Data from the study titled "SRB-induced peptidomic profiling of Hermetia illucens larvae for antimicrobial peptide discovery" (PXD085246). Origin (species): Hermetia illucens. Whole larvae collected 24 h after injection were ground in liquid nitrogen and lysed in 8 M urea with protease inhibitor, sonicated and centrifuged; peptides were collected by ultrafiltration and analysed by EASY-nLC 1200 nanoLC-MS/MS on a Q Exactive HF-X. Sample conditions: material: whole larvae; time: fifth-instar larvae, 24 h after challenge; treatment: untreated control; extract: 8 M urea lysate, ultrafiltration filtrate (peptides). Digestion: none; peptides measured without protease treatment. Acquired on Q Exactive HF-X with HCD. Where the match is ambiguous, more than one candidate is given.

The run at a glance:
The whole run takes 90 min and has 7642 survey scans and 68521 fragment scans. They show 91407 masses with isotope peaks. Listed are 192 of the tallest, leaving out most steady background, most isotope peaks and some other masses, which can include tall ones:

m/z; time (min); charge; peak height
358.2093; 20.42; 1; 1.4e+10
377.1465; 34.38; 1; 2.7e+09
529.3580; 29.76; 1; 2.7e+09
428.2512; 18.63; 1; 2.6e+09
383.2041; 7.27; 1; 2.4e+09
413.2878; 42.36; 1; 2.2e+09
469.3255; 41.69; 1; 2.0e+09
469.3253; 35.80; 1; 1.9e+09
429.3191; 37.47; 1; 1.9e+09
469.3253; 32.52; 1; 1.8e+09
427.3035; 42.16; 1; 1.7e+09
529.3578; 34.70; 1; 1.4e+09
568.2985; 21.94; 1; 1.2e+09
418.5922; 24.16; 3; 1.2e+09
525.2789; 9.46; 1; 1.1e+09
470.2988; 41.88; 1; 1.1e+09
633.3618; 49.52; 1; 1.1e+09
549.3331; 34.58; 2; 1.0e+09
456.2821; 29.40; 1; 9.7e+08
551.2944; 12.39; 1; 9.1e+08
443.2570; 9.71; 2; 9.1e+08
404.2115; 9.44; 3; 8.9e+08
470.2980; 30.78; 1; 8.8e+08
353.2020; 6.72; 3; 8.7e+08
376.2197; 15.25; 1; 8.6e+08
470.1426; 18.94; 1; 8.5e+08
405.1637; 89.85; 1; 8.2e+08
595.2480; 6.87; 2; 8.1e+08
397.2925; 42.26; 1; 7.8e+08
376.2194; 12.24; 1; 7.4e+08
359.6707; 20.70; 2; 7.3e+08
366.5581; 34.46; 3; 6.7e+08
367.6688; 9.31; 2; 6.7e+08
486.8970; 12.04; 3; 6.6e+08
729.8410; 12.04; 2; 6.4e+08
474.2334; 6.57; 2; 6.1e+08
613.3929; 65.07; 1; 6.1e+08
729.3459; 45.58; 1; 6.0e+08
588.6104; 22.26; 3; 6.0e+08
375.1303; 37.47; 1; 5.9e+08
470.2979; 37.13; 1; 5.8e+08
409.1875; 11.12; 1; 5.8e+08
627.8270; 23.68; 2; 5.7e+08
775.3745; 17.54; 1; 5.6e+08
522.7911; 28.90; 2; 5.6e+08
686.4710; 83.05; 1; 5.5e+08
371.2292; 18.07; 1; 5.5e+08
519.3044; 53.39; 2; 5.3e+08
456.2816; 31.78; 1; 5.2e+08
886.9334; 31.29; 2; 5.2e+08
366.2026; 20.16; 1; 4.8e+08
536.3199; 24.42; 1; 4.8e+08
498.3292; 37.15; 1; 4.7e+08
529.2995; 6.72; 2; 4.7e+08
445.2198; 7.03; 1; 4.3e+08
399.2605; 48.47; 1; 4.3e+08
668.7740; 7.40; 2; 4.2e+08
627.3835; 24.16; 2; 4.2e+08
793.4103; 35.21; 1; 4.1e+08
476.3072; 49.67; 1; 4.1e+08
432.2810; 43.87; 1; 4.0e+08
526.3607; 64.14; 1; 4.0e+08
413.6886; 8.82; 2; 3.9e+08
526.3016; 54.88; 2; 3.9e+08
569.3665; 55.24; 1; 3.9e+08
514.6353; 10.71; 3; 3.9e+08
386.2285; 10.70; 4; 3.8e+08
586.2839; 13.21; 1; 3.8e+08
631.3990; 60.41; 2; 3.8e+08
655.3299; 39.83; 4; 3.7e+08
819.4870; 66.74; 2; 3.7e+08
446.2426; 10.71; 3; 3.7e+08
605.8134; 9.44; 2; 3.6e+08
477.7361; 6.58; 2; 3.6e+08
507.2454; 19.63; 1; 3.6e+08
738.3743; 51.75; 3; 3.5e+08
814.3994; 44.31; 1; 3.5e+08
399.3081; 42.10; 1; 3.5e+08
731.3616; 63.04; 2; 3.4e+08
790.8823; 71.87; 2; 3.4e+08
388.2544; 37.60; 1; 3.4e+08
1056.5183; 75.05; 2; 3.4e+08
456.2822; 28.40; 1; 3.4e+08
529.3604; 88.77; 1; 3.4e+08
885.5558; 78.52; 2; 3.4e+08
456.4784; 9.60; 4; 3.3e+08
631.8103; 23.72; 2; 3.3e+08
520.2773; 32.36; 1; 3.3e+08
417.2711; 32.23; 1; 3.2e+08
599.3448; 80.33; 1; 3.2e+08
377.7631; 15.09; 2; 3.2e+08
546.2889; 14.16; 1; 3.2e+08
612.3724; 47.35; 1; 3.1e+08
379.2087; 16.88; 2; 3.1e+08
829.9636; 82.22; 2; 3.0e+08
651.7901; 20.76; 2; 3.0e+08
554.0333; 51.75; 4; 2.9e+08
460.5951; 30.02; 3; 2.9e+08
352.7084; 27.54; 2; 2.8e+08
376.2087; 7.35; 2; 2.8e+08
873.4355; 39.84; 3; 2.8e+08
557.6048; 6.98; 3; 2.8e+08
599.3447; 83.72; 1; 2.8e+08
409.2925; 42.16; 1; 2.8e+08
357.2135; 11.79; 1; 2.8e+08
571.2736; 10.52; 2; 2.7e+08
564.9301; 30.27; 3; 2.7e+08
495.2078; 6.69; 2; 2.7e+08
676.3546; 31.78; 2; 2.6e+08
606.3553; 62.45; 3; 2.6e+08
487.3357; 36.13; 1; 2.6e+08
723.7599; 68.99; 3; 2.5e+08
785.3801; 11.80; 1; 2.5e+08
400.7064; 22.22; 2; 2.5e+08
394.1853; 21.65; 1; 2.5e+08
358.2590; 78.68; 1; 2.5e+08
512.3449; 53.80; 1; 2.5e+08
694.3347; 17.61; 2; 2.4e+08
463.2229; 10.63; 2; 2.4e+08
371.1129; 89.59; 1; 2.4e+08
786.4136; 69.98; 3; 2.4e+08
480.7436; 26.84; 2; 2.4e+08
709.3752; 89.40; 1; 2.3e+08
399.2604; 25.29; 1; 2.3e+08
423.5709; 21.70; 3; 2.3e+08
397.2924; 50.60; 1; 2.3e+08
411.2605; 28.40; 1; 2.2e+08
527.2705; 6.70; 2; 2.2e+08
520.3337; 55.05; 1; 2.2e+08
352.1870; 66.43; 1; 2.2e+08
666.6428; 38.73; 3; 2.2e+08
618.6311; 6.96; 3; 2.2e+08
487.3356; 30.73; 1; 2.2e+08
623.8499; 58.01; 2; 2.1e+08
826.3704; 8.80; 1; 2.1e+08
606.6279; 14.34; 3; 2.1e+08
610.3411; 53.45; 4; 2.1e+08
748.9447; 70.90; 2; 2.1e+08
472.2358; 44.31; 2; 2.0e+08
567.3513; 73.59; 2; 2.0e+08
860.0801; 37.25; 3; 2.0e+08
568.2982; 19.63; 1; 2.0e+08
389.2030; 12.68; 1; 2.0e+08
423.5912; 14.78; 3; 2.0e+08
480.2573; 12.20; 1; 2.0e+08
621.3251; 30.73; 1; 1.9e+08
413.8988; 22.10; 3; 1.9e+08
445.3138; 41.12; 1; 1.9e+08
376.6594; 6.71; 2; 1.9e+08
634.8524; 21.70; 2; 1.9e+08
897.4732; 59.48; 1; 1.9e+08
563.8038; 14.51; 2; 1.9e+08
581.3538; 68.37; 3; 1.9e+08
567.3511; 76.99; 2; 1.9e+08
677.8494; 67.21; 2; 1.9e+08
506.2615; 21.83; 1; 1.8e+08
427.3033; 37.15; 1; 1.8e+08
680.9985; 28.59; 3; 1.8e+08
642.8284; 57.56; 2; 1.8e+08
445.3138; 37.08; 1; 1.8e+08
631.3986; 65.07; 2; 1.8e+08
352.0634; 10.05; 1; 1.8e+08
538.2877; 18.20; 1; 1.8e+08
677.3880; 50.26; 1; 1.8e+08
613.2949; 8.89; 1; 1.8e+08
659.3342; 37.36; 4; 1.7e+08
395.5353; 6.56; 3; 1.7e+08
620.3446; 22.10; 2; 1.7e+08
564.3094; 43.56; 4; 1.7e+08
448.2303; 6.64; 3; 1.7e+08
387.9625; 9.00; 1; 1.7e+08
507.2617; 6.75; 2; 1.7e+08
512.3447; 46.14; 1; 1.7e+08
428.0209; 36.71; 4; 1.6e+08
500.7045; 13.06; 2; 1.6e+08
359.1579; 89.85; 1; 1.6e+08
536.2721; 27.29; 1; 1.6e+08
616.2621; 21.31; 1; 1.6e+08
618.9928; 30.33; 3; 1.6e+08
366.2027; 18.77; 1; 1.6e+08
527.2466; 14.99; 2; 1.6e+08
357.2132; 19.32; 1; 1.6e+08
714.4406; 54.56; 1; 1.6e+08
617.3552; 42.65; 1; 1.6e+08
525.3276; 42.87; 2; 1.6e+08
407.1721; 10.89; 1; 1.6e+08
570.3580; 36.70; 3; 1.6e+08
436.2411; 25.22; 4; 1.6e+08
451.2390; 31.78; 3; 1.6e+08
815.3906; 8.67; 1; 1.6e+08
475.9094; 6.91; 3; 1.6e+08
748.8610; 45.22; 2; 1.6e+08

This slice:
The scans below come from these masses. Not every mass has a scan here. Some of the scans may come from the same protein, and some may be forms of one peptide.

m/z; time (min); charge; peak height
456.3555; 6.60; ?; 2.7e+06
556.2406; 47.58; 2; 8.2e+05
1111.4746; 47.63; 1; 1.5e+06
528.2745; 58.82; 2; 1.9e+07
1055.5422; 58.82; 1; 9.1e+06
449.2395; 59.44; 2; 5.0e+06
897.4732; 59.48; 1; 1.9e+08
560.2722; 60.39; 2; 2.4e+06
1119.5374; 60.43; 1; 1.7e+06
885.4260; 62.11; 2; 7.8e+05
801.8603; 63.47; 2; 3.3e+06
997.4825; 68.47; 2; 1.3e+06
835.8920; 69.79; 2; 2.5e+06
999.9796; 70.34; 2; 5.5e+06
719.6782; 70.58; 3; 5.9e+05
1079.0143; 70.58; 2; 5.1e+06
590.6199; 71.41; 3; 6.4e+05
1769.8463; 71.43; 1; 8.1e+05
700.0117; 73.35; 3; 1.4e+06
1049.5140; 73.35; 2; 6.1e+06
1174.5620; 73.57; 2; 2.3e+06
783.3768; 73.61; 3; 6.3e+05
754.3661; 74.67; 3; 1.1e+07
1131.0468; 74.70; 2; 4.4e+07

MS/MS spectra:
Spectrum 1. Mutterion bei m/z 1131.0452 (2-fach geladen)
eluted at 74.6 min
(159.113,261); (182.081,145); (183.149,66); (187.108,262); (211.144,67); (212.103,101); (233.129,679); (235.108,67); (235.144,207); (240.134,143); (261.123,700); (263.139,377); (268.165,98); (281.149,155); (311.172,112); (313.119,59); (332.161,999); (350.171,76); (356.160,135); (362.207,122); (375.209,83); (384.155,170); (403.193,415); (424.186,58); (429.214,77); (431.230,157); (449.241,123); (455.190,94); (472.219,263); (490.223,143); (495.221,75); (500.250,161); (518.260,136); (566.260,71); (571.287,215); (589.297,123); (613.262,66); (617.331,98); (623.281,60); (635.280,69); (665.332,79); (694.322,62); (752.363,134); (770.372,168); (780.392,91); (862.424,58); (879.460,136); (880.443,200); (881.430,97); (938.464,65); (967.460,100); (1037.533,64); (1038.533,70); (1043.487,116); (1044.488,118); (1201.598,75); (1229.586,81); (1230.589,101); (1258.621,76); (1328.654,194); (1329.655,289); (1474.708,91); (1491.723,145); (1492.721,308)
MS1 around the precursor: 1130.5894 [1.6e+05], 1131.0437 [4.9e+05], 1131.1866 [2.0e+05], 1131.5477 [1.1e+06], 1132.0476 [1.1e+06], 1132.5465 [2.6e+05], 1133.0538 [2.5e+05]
Ions assigned:
  182.081 y1
  235.144 a2
  263.139 b2
  268.165 internal PLG
  281.149 y2
  332.161 internal AYP
  350.171 y3-18
  362.207 b3
  424.186 internal YPY
  431.230 b4-18
  449.241 b4
  455.190 internal YGAY
  495.221 internal AYPY
  518.260 internal PLGYS
  589.297 internal PLGYSA
  752.363 y7-18
  770.372 y7
  879.460 b8
  1037.533 b10
  1038.533 b10 13C
  1043.487 y10-18
  1044.488 y10-18 13C
  1328.654 b13
  1329.655 b13 13C
  1491.723 b14
Match: VYVSPLGYSAYGAYPYAASVY (0.90)
Protein: Uncharacterized protein (HERILL_LOCUS4050, A0A7R8UHV2)

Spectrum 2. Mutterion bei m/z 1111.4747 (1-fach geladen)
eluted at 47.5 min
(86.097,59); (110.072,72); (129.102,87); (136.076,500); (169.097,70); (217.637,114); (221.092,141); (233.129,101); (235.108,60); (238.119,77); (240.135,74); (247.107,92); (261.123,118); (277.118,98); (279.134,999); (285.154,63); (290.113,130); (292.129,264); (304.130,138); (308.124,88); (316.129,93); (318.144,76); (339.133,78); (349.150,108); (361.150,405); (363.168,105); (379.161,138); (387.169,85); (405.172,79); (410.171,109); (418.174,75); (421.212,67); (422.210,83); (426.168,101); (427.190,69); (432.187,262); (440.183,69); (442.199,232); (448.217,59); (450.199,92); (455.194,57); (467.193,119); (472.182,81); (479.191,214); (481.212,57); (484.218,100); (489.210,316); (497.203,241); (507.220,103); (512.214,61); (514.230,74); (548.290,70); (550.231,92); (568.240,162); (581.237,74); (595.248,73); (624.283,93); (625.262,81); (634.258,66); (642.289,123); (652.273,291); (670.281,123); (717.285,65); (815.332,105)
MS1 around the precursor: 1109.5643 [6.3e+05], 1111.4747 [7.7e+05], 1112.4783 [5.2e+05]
Ions assigned:
  136.076 imm(Y)
  221.092 b2
  261.123 y2-18
  279.134 y2
  292.129 internal AYG
  308.124 b3
  363.168 internal AYGA
  379.161 b4
  442.199 y3
  455.194 internal YGAY
  581.237 b6-18
  642.289 a7
  652.273 b7-18
  670.281 b7
  815.332 b8-18
Match: GYSAYGAYPY (0.99)
Protein: Uncharacterized protein (HERILL_LOCUS4050, A0A7R8UHV2)

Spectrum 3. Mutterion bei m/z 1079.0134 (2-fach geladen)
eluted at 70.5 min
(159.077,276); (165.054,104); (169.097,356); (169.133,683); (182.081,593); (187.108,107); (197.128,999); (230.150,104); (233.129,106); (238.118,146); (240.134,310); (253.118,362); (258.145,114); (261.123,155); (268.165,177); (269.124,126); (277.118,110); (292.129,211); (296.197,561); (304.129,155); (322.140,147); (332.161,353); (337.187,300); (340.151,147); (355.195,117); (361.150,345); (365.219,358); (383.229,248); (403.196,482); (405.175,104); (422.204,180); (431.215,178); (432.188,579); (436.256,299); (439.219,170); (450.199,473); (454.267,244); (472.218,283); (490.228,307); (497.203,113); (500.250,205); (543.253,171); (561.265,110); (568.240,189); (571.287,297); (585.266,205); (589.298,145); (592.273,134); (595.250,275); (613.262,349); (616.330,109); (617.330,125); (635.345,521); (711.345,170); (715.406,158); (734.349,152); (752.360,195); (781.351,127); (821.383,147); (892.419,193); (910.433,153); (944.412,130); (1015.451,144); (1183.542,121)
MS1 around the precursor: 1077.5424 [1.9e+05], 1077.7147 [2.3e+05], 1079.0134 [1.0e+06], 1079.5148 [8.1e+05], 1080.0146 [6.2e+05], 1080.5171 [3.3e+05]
Ions assigned:
  159.077 b2
  182.081 y1
  240.134 internal ASV-18
  253.118 y2
  258.145 internal ASV
  268.165 internal APV
  292.129 internal AYG
  296.197 internal PVV
  304.129 b3-18
  322.140 b3
  332.161 internal AYP
  340.151 y3
  355.195 internal SAPV
  361.150 b4-18
  383.229 internal PVVS
  403.196 internal PYAA
  422.204 a5
  432.188 b5-18
  439.219 y4
  450.199 b5
  454.267 internal PVVSA
  490.228 internal PYAAS
  585.266 a6
  589.298 internal PYAASV
  595.250 b6-18
  613.262 b6
  617.330 y6-18
  635.345 y6
  944.412 b9
  1015.451 b10
  1183.542 b12-18
Match: SAYGAYPYAASVYSAPVVSAY (0.99)
Protein: Uncharacterized protein (HERILL_LOCUS4050, A0A7R8UHV2)

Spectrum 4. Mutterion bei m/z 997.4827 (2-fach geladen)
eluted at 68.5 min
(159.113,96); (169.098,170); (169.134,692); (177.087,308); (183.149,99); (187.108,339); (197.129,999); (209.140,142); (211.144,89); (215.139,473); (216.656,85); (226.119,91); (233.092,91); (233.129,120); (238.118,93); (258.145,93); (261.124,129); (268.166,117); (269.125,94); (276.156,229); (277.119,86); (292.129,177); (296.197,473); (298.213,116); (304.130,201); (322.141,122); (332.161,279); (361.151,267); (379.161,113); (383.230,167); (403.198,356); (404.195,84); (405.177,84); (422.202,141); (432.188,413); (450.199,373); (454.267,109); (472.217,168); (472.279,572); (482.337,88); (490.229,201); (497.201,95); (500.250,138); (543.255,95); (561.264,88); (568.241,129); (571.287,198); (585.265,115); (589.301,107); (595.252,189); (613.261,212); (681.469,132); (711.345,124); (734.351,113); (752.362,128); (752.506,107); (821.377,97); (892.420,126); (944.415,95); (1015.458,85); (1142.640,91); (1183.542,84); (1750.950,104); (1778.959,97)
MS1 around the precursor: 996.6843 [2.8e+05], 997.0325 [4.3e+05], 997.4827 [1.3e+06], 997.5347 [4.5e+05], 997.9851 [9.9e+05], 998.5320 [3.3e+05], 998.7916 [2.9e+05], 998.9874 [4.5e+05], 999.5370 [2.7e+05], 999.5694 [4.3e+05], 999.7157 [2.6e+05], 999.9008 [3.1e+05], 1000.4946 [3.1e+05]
Compared with scan 3, the neutral mass is about 163.06 Da lighter. The peaks in common include that scan's b3, b5, b6, b9 and b10. Shifted by that mass: that scan's y3 to 177.087 (y2 here), y4 to 276.156 (y3 here), y6 to 472.279 (y5 here).
Ions assigned:
  177.087 y2
  258.145 y3-18
  268.166 internal APV
  276.156 y3
  292.129 internal AYG
  296.197 internal PVV
  304.130 b3-18
  322.141 b3
  332.161 internal AYP
  361.151 b4-18
  379.161 b4
  383.230 internal PVVS
  403.198 internal PYAA
  422.202 a5
  432.188 b5-18
  450.199 b5
  454.267 y5-18
  472.279 y5
  490.229 internal PYAAS
  585.265 a6
  589.301 internal PYAASV
  595.252 b6-18
  613.261 b6
  944.415 b9
  1015.458 b10
  1183.542 b12-18
Match: SAYGAYPYAASVYSAPVVSA (0.90)
Protein: Uncharacterized protein (HERILL_LOCUS4050, A0A7R8UHV2)

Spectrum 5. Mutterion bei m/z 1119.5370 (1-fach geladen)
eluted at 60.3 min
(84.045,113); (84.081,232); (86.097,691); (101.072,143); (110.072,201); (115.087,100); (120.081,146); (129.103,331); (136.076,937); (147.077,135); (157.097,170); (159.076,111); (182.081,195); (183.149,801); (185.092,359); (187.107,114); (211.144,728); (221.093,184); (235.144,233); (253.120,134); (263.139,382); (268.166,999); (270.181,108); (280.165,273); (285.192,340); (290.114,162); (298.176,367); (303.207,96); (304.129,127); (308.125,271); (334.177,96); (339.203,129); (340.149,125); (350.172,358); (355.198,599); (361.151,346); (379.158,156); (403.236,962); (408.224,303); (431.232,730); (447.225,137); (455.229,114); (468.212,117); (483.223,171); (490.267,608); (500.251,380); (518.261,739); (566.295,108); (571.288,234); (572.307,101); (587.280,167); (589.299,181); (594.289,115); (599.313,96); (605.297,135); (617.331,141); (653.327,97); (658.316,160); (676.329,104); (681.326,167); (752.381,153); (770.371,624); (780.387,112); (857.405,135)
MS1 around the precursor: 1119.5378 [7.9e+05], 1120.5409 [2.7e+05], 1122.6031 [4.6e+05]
Ions assigned:
  86.097 imm(L/I)
  136.076 imm(Y)
  182.081 y1
  235.144 a2
  253.120 y2
  263.139 b2
  268.166 internal PLG
  280.165 internal SPL-18
  290.114 internal GYS-18
  298.176 internal SPL
  308.125 internal GYS
  334.177 internal LGY
  340.149 y3
  350.172 b3
  355.198 internal SPLG
  379.158 internal GYSA
  431.232 internal PLGY
  447.225 b4
  518.261 internal PLGYS
  589.299 internal PLGYSA
  599.313 b6-18
  617.331 b6
  770.371 y7
  780.387 b7
  857.405 y8
Match: YVSPLGYSAY (0.99)
Protein: Uncharacterized protein (HERILL_LOCUS4050, A0A7R8UHV2)

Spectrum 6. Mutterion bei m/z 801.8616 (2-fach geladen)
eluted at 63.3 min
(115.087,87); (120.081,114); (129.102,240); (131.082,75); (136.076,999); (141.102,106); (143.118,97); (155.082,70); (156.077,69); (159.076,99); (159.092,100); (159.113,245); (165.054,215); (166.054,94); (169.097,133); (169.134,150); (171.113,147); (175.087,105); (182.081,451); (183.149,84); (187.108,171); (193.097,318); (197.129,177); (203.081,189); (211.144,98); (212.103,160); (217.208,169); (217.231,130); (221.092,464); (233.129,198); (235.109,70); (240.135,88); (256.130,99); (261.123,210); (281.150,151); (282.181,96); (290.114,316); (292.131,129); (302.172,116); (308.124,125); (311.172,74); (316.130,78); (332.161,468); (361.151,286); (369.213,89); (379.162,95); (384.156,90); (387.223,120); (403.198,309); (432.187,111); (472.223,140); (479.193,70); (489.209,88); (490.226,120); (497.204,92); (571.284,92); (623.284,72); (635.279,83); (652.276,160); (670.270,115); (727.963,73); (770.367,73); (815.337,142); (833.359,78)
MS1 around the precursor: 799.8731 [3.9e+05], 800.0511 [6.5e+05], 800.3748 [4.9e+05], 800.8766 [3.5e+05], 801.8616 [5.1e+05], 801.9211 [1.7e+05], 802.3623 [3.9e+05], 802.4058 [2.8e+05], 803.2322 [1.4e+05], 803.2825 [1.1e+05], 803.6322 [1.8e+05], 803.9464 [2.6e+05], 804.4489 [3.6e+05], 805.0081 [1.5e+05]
Against scan 2, the neutral mass is about 491.24 Da heavier. Shared peaks include that scan's b2, b3 and b4. Shifted by that mass: scan 2's y2 to 770.367 (y7 here).
Ions assigned:
  136.076 imm(Y)
  182.081 y1
  193.097 a2
  203.081 b2-18
  221.092 b2
  281.150 y2
  290.114 b3-18
  292.131 internal AYG
  308.124 b3
  332.161 internal AYP
  361.151 b4-18
  379.162 b4
  403.198 internal PYAA
  490.226 internal PYAAS
  652.276 b7-18
  770.367 y7
  815.337 b8-18
Match: GYSAYGAYPYAASVY (0.99)
Protein: Uncharacterized protein (HERILL_LOCUS4050, A0A7R8UHV2)

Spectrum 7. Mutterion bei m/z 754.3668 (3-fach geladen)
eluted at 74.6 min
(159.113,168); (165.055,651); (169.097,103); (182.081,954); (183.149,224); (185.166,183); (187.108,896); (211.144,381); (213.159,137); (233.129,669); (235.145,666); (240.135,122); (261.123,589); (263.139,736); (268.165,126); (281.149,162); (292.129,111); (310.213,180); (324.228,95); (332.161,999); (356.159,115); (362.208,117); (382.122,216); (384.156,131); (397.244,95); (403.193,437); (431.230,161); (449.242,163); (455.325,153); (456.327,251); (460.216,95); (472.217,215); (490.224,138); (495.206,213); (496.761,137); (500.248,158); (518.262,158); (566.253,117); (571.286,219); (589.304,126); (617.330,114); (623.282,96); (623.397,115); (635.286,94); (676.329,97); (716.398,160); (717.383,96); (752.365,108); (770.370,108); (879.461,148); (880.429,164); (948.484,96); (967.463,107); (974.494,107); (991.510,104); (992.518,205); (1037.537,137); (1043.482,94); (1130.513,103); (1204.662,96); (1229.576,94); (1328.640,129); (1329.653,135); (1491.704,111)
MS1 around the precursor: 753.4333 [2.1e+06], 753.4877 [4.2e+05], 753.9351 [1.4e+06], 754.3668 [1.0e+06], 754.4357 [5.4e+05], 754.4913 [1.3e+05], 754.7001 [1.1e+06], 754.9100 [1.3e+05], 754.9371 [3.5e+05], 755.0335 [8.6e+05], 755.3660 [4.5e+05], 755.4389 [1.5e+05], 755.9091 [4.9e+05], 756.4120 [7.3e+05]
Same neutral mass as scan 1, in a different charge state and at about the same time. Shared peaks include scan 1's b4, b8, b10, b13, b14, y1, y2 and y7.
Ions assigned:
  182.081 y1
  235.145 a2
  263.139 b2
  268.165 internal PLG
  281.149 y2
  292.129 internal AYG
  332.161 internal AYP
  362.208 b3
  397.244 internal VSPL
  431.230 b4-18
  449.242 b4
  518.262 internal PLGYS
  716.398 b7
  752.365 y7-18
  770.370 y7
  879.461 b8
  948.484 b9-18
  1037.537 b10
  1043.482 y10-18
  1328.640 b13
  1329.653 b13 13C
  1491.704 b14
Match: VYVSPLGYSAYGAYPYAASVY (0.99)
Protein: Uncharacterized protein (HERILL_LOCUS4050, A0A7R8UHV2)

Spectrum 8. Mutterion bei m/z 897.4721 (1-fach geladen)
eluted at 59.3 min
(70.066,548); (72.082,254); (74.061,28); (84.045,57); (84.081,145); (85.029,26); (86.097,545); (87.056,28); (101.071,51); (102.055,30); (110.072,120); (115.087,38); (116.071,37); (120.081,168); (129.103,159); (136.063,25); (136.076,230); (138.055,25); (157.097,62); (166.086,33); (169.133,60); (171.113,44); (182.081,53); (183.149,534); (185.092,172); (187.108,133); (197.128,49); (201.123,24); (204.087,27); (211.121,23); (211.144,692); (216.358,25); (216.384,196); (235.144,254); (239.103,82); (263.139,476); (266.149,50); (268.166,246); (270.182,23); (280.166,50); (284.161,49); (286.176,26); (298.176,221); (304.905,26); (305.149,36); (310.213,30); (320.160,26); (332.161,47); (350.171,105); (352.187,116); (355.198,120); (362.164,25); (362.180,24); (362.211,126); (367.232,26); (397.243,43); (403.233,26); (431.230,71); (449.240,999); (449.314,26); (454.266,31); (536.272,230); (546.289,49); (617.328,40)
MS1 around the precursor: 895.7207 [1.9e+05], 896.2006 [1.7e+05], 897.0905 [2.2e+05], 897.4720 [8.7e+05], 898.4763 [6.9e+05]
Compared with scan 1, this peptide measures about 1363.61 Da lighter. The peaks in common include scan 1's b2, b3, b4 and y1.
Ions assigned:
  70.066 imm(P)
  72.082 imm(V)
  86.097 imm(L/I)
  136.076 imm(Y)
  157.097 internal SP-28
  171.113 internal LG
  182.081 y1
  183.149 internal PL-28
  185.092 internal SP
  187.108 internal VS
  211.144 internal PL
  235.144 a2
  239.103 y2
  263.139 b2
  266.149 internal VSP-18
  268.166 internal PLG
  280.166 internal SPL-18
  284.161 internal VSP
  298.176 internal SPL
  332.161 internal YVS-18
  350.171 internal YVS
  352.187 y3
  355.198 internal SPLG
  362.211 b3
  397.243 internal VSPL
  431.230 b4-18
  449.240 b4
  536.272 y5
  546.289 b5
  617.328 y6-18
Match: VYVSPLGY (0.98)
Protein: Uncharacterized protein (HERILL_LOCUS4050, A0A7R8UHV2)

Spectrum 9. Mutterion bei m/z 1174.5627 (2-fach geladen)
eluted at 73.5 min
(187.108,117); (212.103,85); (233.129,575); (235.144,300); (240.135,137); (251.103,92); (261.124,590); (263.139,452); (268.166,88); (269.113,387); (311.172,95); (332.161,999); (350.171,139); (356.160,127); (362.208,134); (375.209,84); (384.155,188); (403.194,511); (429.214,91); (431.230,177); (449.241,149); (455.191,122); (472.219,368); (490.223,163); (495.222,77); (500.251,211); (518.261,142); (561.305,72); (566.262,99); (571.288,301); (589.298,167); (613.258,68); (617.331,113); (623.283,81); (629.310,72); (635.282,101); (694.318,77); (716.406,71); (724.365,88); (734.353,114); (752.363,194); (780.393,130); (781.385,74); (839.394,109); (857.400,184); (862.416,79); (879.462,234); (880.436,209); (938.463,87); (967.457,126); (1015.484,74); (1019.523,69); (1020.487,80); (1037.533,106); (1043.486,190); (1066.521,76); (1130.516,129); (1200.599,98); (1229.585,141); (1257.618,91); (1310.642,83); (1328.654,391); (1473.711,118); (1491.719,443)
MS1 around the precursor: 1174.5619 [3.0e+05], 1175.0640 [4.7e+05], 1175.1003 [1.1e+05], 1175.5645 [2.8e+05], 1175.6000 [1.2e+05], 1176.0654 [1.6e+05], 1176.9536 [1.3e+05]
Against scan 7, this peptide measures about 87.03 Da heavier. Shared peaks include that scan's b2, b3, b4, b7, b8, b10, b13 and b14. Moved by the same mass: that scan's y1 to 269.113 (y2 here), y7 to 857.400 (y8 here).
Ions assigned:
  235.144 a2
  251.103 y2-18
  263.139 b2
  268.166 internal PLG
  269.113 y2
  332.161 internal AYP
  350.171 y3-18
  362.208 b3
  431.230 b4-18
  449.241 b4
  455.191 internal YGAY
  495.222 internal AYPY
  518.261 internal PLGYS
  589.298 internal PLGYSA
  716.406 b7
  839.394 y8-18
  857.400 y8
  879.462 b8
  1019.523 b10-18
  1037.533 b10
  1130.516 y11-18
  1200.599 b11
  1257.618 b12
  1310.642 b13-18
  1328.654 b13
  1473.711 b14-18
  1491.719 b14
Match: VYVSPLGYSAYGAYPYAASVYS (0.99)
Protein: Uncharacterized protein (HERILL_LOCUS4050, A0A7R8UHV2)

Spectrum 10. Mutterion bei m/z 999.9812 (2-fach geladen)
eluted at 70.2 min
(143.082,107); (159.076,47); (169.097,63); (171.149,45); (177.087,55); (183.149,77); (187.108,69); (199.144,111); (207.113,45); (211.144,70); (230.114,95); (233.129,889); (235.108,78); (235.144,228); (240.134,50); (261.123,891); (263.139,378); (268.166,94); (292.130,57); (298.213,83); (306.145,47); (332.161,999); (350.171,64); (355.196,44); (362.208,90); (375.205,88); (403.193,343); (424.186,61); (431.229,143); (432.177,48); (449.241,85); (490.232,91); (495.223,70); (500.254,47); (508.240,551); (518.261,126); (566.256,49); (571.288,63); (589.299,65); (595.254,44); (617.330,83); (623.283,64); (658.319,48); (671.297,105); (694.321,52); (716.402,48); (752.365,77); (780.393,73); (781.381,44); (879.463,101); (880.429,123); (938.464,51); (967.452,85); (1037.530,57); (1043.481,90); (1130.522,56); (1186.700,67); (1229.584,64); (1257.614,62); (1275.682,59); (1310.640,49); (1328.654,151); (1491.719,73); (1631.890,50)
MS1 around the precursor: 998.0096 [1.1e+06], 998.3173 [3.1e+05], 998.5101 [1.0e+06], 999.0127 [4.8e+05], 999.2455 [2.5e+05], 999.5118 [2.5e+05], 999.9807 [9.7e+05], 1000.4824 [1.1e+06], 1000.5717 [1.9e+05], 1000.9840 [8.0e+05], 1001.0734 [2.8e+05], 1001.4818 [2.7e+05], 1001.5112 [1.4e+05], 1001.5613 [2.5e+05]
Relative to scan 1, this peptide measures about 262.13 Da lighter. Recurring here: that scan's b2, b3, b4, b8, b10, b13 and b14. Moved by the same mass: scan 1's y7 to 508.240 (y5 here).
Ions assigned:
  159.076 y2-18
  177.087 y2
  230.114 y3-18
  235.144 a2
  263.139 b2
  268.166 internal PLG
  292.130 internal AYG
  306.145 internal YAA
  332.161 internal AYP
  350.171 internal YVS
  355.196 internal SPLG
  362.208 b3
  424.186 internal YPY
  431.229 b4-18
  449.241 b4
  490.232 y5-18
  495.223 internal AYPY
  508.240 y5
  518.261 internal PLGYS
  589.299 internal PLGYSA
  716.402 b7
  879.463 b8
  1037.530 b10
  1257.614 b12
  1310.640 b13-18
  1328.654 b13
  1491.719 b14
Match: VYVSPLGYSAYGAYPYAAS (0.99)
Protein: Uncharacterized protein (HERILL_LOCUS4050, A0A7R8UHV2)

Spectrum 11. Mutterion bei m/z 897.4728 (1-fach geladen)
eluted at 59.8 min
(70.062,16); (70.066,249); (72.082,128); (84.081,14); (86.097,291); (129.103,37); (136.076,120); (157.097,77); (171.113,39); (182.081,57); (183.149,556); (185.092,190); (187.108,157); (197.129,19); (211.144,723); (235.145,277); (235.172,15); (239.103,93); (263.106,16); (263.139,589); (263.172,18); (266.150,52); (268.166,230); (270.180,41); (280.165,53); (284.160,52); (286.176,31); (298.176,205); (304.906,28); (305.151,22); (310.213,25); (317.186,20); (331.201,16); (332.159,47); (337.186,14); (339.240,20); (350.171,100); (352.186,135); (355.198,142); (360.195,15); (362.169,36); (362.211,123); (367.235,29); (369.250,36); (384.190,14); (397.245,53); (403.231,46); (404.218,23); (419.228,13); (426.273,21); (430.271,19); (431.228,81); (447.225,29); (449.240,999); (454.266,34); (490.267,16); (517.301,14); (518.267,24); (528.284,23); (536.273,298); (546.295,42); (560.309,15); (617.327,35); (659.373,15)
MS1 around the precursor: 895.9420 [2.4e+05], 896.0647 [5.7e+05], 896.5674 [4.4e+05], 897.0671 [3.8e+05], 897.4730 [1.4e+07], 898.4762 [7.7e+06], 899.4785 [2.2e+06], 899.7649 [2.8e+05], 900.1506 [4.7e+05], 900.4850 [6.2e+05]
The same precursor as scan 8. The peaks in common include scan 8's b2, b3, b4, b5, y1, y2, y3 and y5.
Ions assigned:
  70.066 imm(P)
  72.082 imm(V)
  86.097 imm(L/I)
  136.076 imm(Y)
  157.097 internal SP-28
  171.113 internal LG
  182.081 y1
  183.149 internal PL-28
  185.092 internal SP
  187.108 internal VS
  211.144 internal PL
  235.145 a2
  239.103 y2
  263.139 b2
  266.150 internal VSP-18
  268.166 internal PLG
  280.165 internal SPL-18
  284.160 internal VSP
  298.176 internal SPL
  332.159 internal YVS-18
  350.171 internal YVS
  352.186 y3
  355.198 internal SPLG
  362.211 b3
  397.245 internal VSPL
  431.228 b4-18
  447.225 internal YVSP
  449.240 b4
  518.267 y5-18
  528.284 b5-18
  536.273 y5
  546.295 b5
  617.327 y6-18
  659.373 b6
Match: VYVSPLGY (0.99)
Protein: Uncharacterized protein (HERILL_LOCUS4050, A0A7R8UHV2)

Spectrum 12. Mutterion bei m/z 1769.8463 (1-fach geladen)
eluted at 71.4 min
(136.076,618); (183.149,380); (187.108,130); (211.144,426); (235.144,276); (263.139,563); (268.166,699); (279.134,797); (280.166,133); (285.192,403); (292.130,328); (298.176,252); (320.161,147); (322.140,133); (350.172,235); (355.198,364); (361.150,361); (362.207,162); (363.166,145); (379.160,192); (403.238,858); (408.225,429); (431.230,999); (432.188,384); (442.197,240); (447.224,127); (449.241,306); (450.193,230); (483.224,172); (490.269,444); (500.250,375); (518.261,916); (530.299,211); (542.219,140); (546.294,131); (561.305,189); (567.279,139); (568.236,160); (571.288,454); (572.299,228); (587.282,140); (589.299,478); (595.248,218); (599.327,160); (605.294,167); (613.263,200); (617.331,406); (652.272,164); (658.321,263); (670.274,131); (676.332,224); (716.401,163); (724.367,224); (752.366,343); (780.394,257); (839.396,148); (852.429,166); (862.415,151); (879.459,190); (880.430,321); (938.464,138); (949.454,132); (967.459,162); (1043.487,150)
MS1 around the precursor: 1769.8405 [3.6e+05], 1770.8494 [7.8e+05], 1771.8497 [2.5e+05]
Relative to scan 10, this peptide measures about 229.11 Da lighter. The peaks in common include scan 10's b2, b3, b4, b7 and b8. Moved by the same mass: that scan's y5 to 279.134 (y2 here).
Ions assigned:
  136.076 imm(Y)
  235.144 a2
  263.139 b2
  279.134 y2
  362.207 b3
  442.197 y3
  449.241 b4
  546.294 b5
  716.401 b7
  879.459 b8
Match: VYVSPLGYSAYGAYPY (0.99)
Protein: Uncharacterized protein (HERILL_LOCUS4050, A0A7R8UHV2)

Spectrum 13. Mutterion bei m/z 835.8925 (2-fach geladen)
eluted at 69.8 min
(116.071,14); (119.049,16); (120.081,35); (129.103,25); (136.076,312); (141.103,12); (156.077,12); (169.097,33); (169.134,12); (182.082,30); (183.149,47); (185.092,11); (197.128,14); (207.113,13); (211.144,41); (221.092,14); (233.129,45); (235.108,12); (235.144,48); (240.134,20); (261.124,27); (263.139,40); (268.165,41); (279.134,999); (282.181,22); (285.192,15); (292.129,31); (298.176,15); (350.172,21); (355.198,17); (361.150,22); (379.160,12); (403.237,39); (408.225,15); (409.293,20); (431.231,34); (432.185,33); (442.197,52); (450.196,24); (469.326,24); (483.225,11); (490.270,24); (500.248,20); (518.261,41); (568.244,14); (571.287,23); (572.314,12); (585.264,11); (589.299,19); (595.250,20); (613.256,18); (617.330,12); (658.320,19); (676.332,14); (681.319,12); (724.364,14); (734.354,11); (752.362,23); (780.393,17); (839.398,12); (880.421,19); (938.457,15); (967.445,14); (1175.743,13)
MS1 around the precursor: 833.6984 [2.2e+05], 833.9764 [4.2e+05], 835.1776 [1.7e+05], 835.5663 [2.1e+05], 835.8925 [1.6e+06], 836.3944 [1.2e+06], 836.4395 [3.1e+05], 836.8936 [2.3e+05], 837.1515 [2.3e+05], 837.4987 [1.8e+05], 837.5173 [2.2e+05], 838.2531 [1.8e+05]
Against scan 12, the neutral mass is about 99.07 Da lighter. The peaks in common include that scan's y2 and y3. Shifted by that mass: that scan's b3 to 263.139 (b2 here), b4 to 350.172 (b3 here), b7 to 617.330 (b6 here), b8 to 780.393 (b7 here).
Ions assigned:
  136.076 imm(Y)
  182.082 y1
  183.149 internal PL-28
  185.092 internal SP
  207.113 internal AY-28
  211.144 internal PL
  221.092 internal GY
  235.108 internal AY
  235.144 a2
  261.124 y2-18
  263.139 b2
  268.165 internal PLG
  279.134 y2
  292.129 internal AYG
  298.176 internal SPL
  350.172 b3
  355.198 internal SPLG
  379.160 internal GYSA
  431.231 internal PLGY
  442.197 y3
  518.261 internal PLGYS
  589.299 internal PLGYSA
  617.330 b6
  780.393 b7
  938.457 b9
Match: YVSPLGYSAYGAYPY (0.99)
Protein: Uncharacterized protein (HERILL_LOCUS4050, A0A7R8UHV2)

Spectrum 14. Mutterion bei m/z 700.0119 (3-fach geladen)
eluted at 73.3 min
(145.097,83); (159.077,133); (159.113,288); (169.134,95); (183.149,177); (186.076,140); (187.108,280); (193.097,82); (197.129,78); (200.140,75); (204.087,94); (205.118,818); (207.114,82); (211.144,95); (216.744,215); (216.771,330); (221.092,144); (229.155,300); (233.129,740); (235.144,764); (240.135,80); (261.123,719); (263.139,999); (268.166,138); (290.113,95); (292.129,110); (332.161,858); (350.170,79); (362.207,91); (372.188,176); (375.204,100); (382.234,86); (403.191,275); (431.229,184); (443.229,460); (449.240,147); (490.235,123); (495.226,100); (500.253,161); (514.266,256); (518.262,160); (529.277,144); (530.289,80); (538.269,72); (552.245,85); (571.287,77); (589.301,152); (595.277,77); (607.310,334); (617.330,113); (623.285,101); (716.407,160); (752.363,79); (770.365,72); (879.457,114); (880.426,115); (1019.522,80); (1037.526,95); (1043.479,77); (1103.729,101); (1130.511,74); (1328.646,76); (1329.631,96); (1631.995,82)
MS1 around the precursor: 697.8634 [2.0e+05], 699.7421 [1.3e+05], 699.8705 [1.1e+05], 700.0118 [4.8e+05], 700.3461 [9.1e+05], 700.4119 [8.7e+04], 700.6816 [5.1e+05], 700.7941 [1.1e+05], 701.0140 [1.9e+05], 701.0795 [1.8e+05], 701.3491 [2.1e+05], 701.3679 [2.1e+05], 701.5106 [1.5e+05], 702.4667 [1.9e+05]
Relative to scan 10, this peptide measures about 99.07 Da heavier. Recurring here: that scan's b2, b3, b4, b7, b8, b10 and b13. Shifted by that mass: that scan's y5 to 607.310 (y6 here).
Ions assigned:
  187.108 y2-18
  205.118 y2
  235.144 a2
  263.139 b2
  268.166 internal PLG
  292.129 internal AYG
  332.161 internal AYP
  350.170 internal YVS
  362.207 b3
  431.229 b4-18
  449.240 b4
  495.226 internal AYPY
  518.262 internal PLGYS
  589.301 y6-18
  607.310 y6
  716.407 b7
  752.363 y7-18
  770.365 y7
  879.457 b8
  880.426 y9-18
  1019.522 b10-18
  1037.526 b10
  1043.479 y10-18
  1328.646 b13
Match: VYVSPLGYSAYGAYPYAASV (0.90)
Protein: Uncharacterized protein (HERILL_LOCUS4050, A0A7R8UHV2)

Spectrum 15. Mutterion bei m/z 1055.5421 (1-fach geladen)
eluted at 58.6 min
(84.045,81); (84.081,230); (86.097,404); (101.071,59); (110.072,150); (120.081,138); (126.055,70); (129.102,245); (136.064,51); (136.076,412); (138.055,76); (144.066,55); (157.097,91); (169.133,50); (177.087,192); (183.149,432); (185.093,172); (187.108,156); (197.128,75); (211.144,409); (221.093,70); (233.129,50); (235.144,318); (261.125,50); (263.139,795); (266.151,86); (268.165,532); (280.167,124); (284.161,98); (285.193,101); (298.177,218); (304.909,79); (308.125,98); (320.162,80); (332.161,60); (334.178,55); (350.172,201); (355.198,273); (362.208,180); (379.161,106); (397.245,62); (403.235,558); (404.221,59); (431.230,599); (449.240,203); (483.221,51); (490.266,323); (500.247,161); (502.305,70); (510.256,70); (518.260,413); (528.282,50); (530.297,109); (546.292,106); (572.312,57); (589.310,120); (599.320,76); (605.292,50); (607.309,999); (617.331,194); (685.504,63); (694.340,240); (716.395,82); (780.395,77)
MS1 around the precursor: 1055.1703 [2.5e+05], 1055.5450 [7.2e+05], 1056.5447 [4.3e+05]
Against scan 11, this peptide measures about 158.07 Da heavier. The peaks in common include that scan's b2, b3, b4 and b5. Shifted by that mass: that scan's y3 to 510.256 (y5 here), y5 to 694.340 (y7 here).
Ions assigned:
  86.097 imm(L/I)
  136.076 imm(Y)
  177.087 y2
  235.144 a2
  263.139 b2
  266.151 internal VSP-18
  268.165 internal PLG
  280.167 internal SPL-18
  284.161 internal VSP
  298.177 internal SPL
  308.125 internal GYS
  332.161 internal YVS-18
  334.178 internal LGY
  350.172 internal YVS
  355.198 internal SPLG
  362.208 b3
  379.161 y4-18
  397.245 internal VSPL
  431.230 internal PLGY
  449.240 b4
  510.256 y5
  518.260 internal PLGYS
  528.282 b5-18
  546.292 b5
  607.309 y6
  694.340 y7
  716.395 b7
Match: VYVSPLGYSA (0.99)
Protein: Uncharacterized protein (HERILL_LOCUS4050, A0A7R8UHV2)

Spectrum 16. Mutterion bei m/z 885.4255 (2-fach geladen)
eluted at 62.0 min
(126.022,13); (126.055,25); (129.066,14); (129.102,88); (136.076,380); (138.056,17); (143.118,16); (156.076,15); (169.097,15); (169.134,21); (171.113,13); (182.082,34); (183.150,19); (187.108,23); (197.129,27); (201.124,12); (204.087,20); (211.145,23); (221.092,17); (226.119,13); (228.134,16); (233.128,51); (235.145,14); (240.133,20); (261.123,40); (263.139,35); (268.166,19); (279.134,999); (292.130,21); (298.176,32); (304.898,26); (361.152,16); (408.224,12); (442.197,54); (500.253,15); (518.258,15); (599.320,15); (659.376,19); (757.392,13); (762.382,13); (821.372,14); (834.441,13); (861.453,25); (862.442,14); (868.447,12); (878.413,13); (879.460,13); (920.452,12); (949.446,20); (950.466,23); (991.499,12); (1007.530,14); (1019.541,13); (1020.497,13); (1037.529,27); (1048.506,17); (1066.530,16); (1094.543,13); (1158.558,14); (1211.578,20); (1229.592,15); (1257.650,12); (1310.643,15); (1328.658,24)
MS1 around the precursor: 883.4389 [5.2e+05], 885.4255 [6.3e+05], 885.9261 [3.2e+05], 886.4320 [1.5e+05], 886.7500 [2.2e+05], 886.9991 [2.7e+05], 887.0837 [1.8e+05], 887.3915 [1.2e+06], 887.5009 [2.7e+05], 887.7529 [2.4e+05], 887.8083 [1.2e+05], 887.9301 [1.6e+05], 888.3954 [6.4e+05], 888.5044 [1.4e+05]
Same neutral mass as scan 12, in a different charge state, but 9 min earlier. Recurring here: scan 12's b2, b8, y2 and y3.
Ions assigned:
  129.066 internal GA
  136.076 imm(Y)
  143.118 internal LG-28
  169.097 internal VS-18
  171.113 internal LG
  182.082 y1
  183.150 internal PL-28
  187.108 internal VS
  211.145 internal PL
  221.092 internal GY
  235.145 a2
  261.123 y2-18
  263.139 b2
  268.166 internal PLG
  279.134 y2
  292.130 internal AYG
  298.176 internal SPL
  442.197 y3
  518.258 internal PLGYS
  659.376 b6
  861.453 b8-18
  879.460 b8
  1037.529 b10
  1310.643 b13-18
  1328.658 b13
Match: VYVSPLGYSAYGAYPY (0.90)
Protein: Uncharacterized protein (HERILL_LOCUS4050, A0A7R8UHV2)

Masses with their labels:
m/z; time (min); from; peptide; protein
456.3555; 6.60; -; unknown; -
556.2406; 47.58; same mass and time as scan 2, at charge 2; GYSAYGAYPY; Uncharacterized protein (A0A7R8UHV2)
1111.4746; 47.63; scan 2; GYSAYGAYPY; Uncharacterized protein (A0A7R8UHV2)
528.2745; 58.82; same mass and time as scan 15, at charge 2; VYVSPLGYSA; Uncharacterized protein (A0A7R8UHV2)
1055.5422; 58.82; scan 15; VYVSPLGYSA; Uncharacterized protein (A0A7R8UHV2)
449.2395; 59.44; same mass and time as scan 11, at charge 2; VYVSPLGY; Uncharacterized protein (A0A7R8UHV2)
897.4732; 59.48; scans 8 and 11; VYVSPLGY; Uncharacterized protein (A0A7R8UHV2)
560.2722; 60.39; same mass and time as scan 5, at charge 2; YVSPLGYSAY; Uncharacterized protein (A0A7R8UHV2)
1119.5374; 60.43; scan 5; YVSPLGYSAY; Uncharacterized protein (A0A7R8UHV2)
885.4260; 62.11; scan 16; VYVSPLGYSAYGAYPY; Uncharacterized protein (A0A7R8UHV2)
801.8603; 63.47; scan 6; GYSAYGAYPYAASVY; Uncharacterized protein (A0A7R8UHV2)
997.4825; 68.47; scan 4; SAYGAYPYAASVYSAPVVSA; Uncharacterized protein (A0A7R8UHV2)
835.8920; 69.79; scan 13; YVSPLGYSAYGAYPY; Uncharacterized protein (A0A7R8UHV2)
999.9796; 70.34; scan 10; VYVSPLGYSAYGAYPYAAS; Uncharacterized protein (A0A7R8UHV2)
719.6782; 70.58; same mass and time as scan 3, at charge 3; SAYGAYPYAASVYSAPVVSAY; Uncharacterized protein (A0A7R8UHV2)
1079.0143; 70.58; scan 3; SAYGAYPYAASVYSAPVVSAY; Uncharacterized protein (A0A7R8UHV2)
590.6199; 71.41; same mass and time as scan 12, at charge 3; VYVSPLGYSAYGAYPY; Uncharacterized protein (A0A7R8UHV2)
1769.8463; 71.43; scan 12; VYVSPLGYSAYGAYPY; Uncharacterized protein (A0A7R8UHV2)
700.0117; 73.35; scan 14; VYVSPLGYSAYGAYPYAASV; Uncharacterized protein (A0A7R8UHV2)
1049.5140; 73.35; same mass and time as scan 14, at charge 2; VYVSPLGYSAYGAYPYAASV; Uncharacterized protein (A0A7R8UHV2)
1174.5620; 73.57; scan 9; VYVSPLGYSAYGAYPYAASVYS; Uncharacterized protein (A0A7R8UHV2)
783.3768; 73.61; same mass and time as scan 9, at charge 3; VYVSPLGYSAYGAYPYAASVYS; Uncharacterized protein (A0A7R8UHV2)
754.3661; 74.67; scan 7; VYVSPLGYSAYGAYPYAASVY; Uncharacterized protein (A0A7R8UHV2)
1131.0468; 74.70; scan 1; VYVSPLGYSAYGAYPYAASVY; Uncharacterized protein (A0A7R8UHV2)

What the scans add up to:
- Scans 1, 2, 3, 4, 5, 6, 7, 8, 9, 10, 11, 12, 13, 14, 15 and 16: 13 peptides of Uncharacterized protein (HERILL_LOCUS4050, A0A7R8UHV2). These scans cover residues 17-45 of its 78 residues.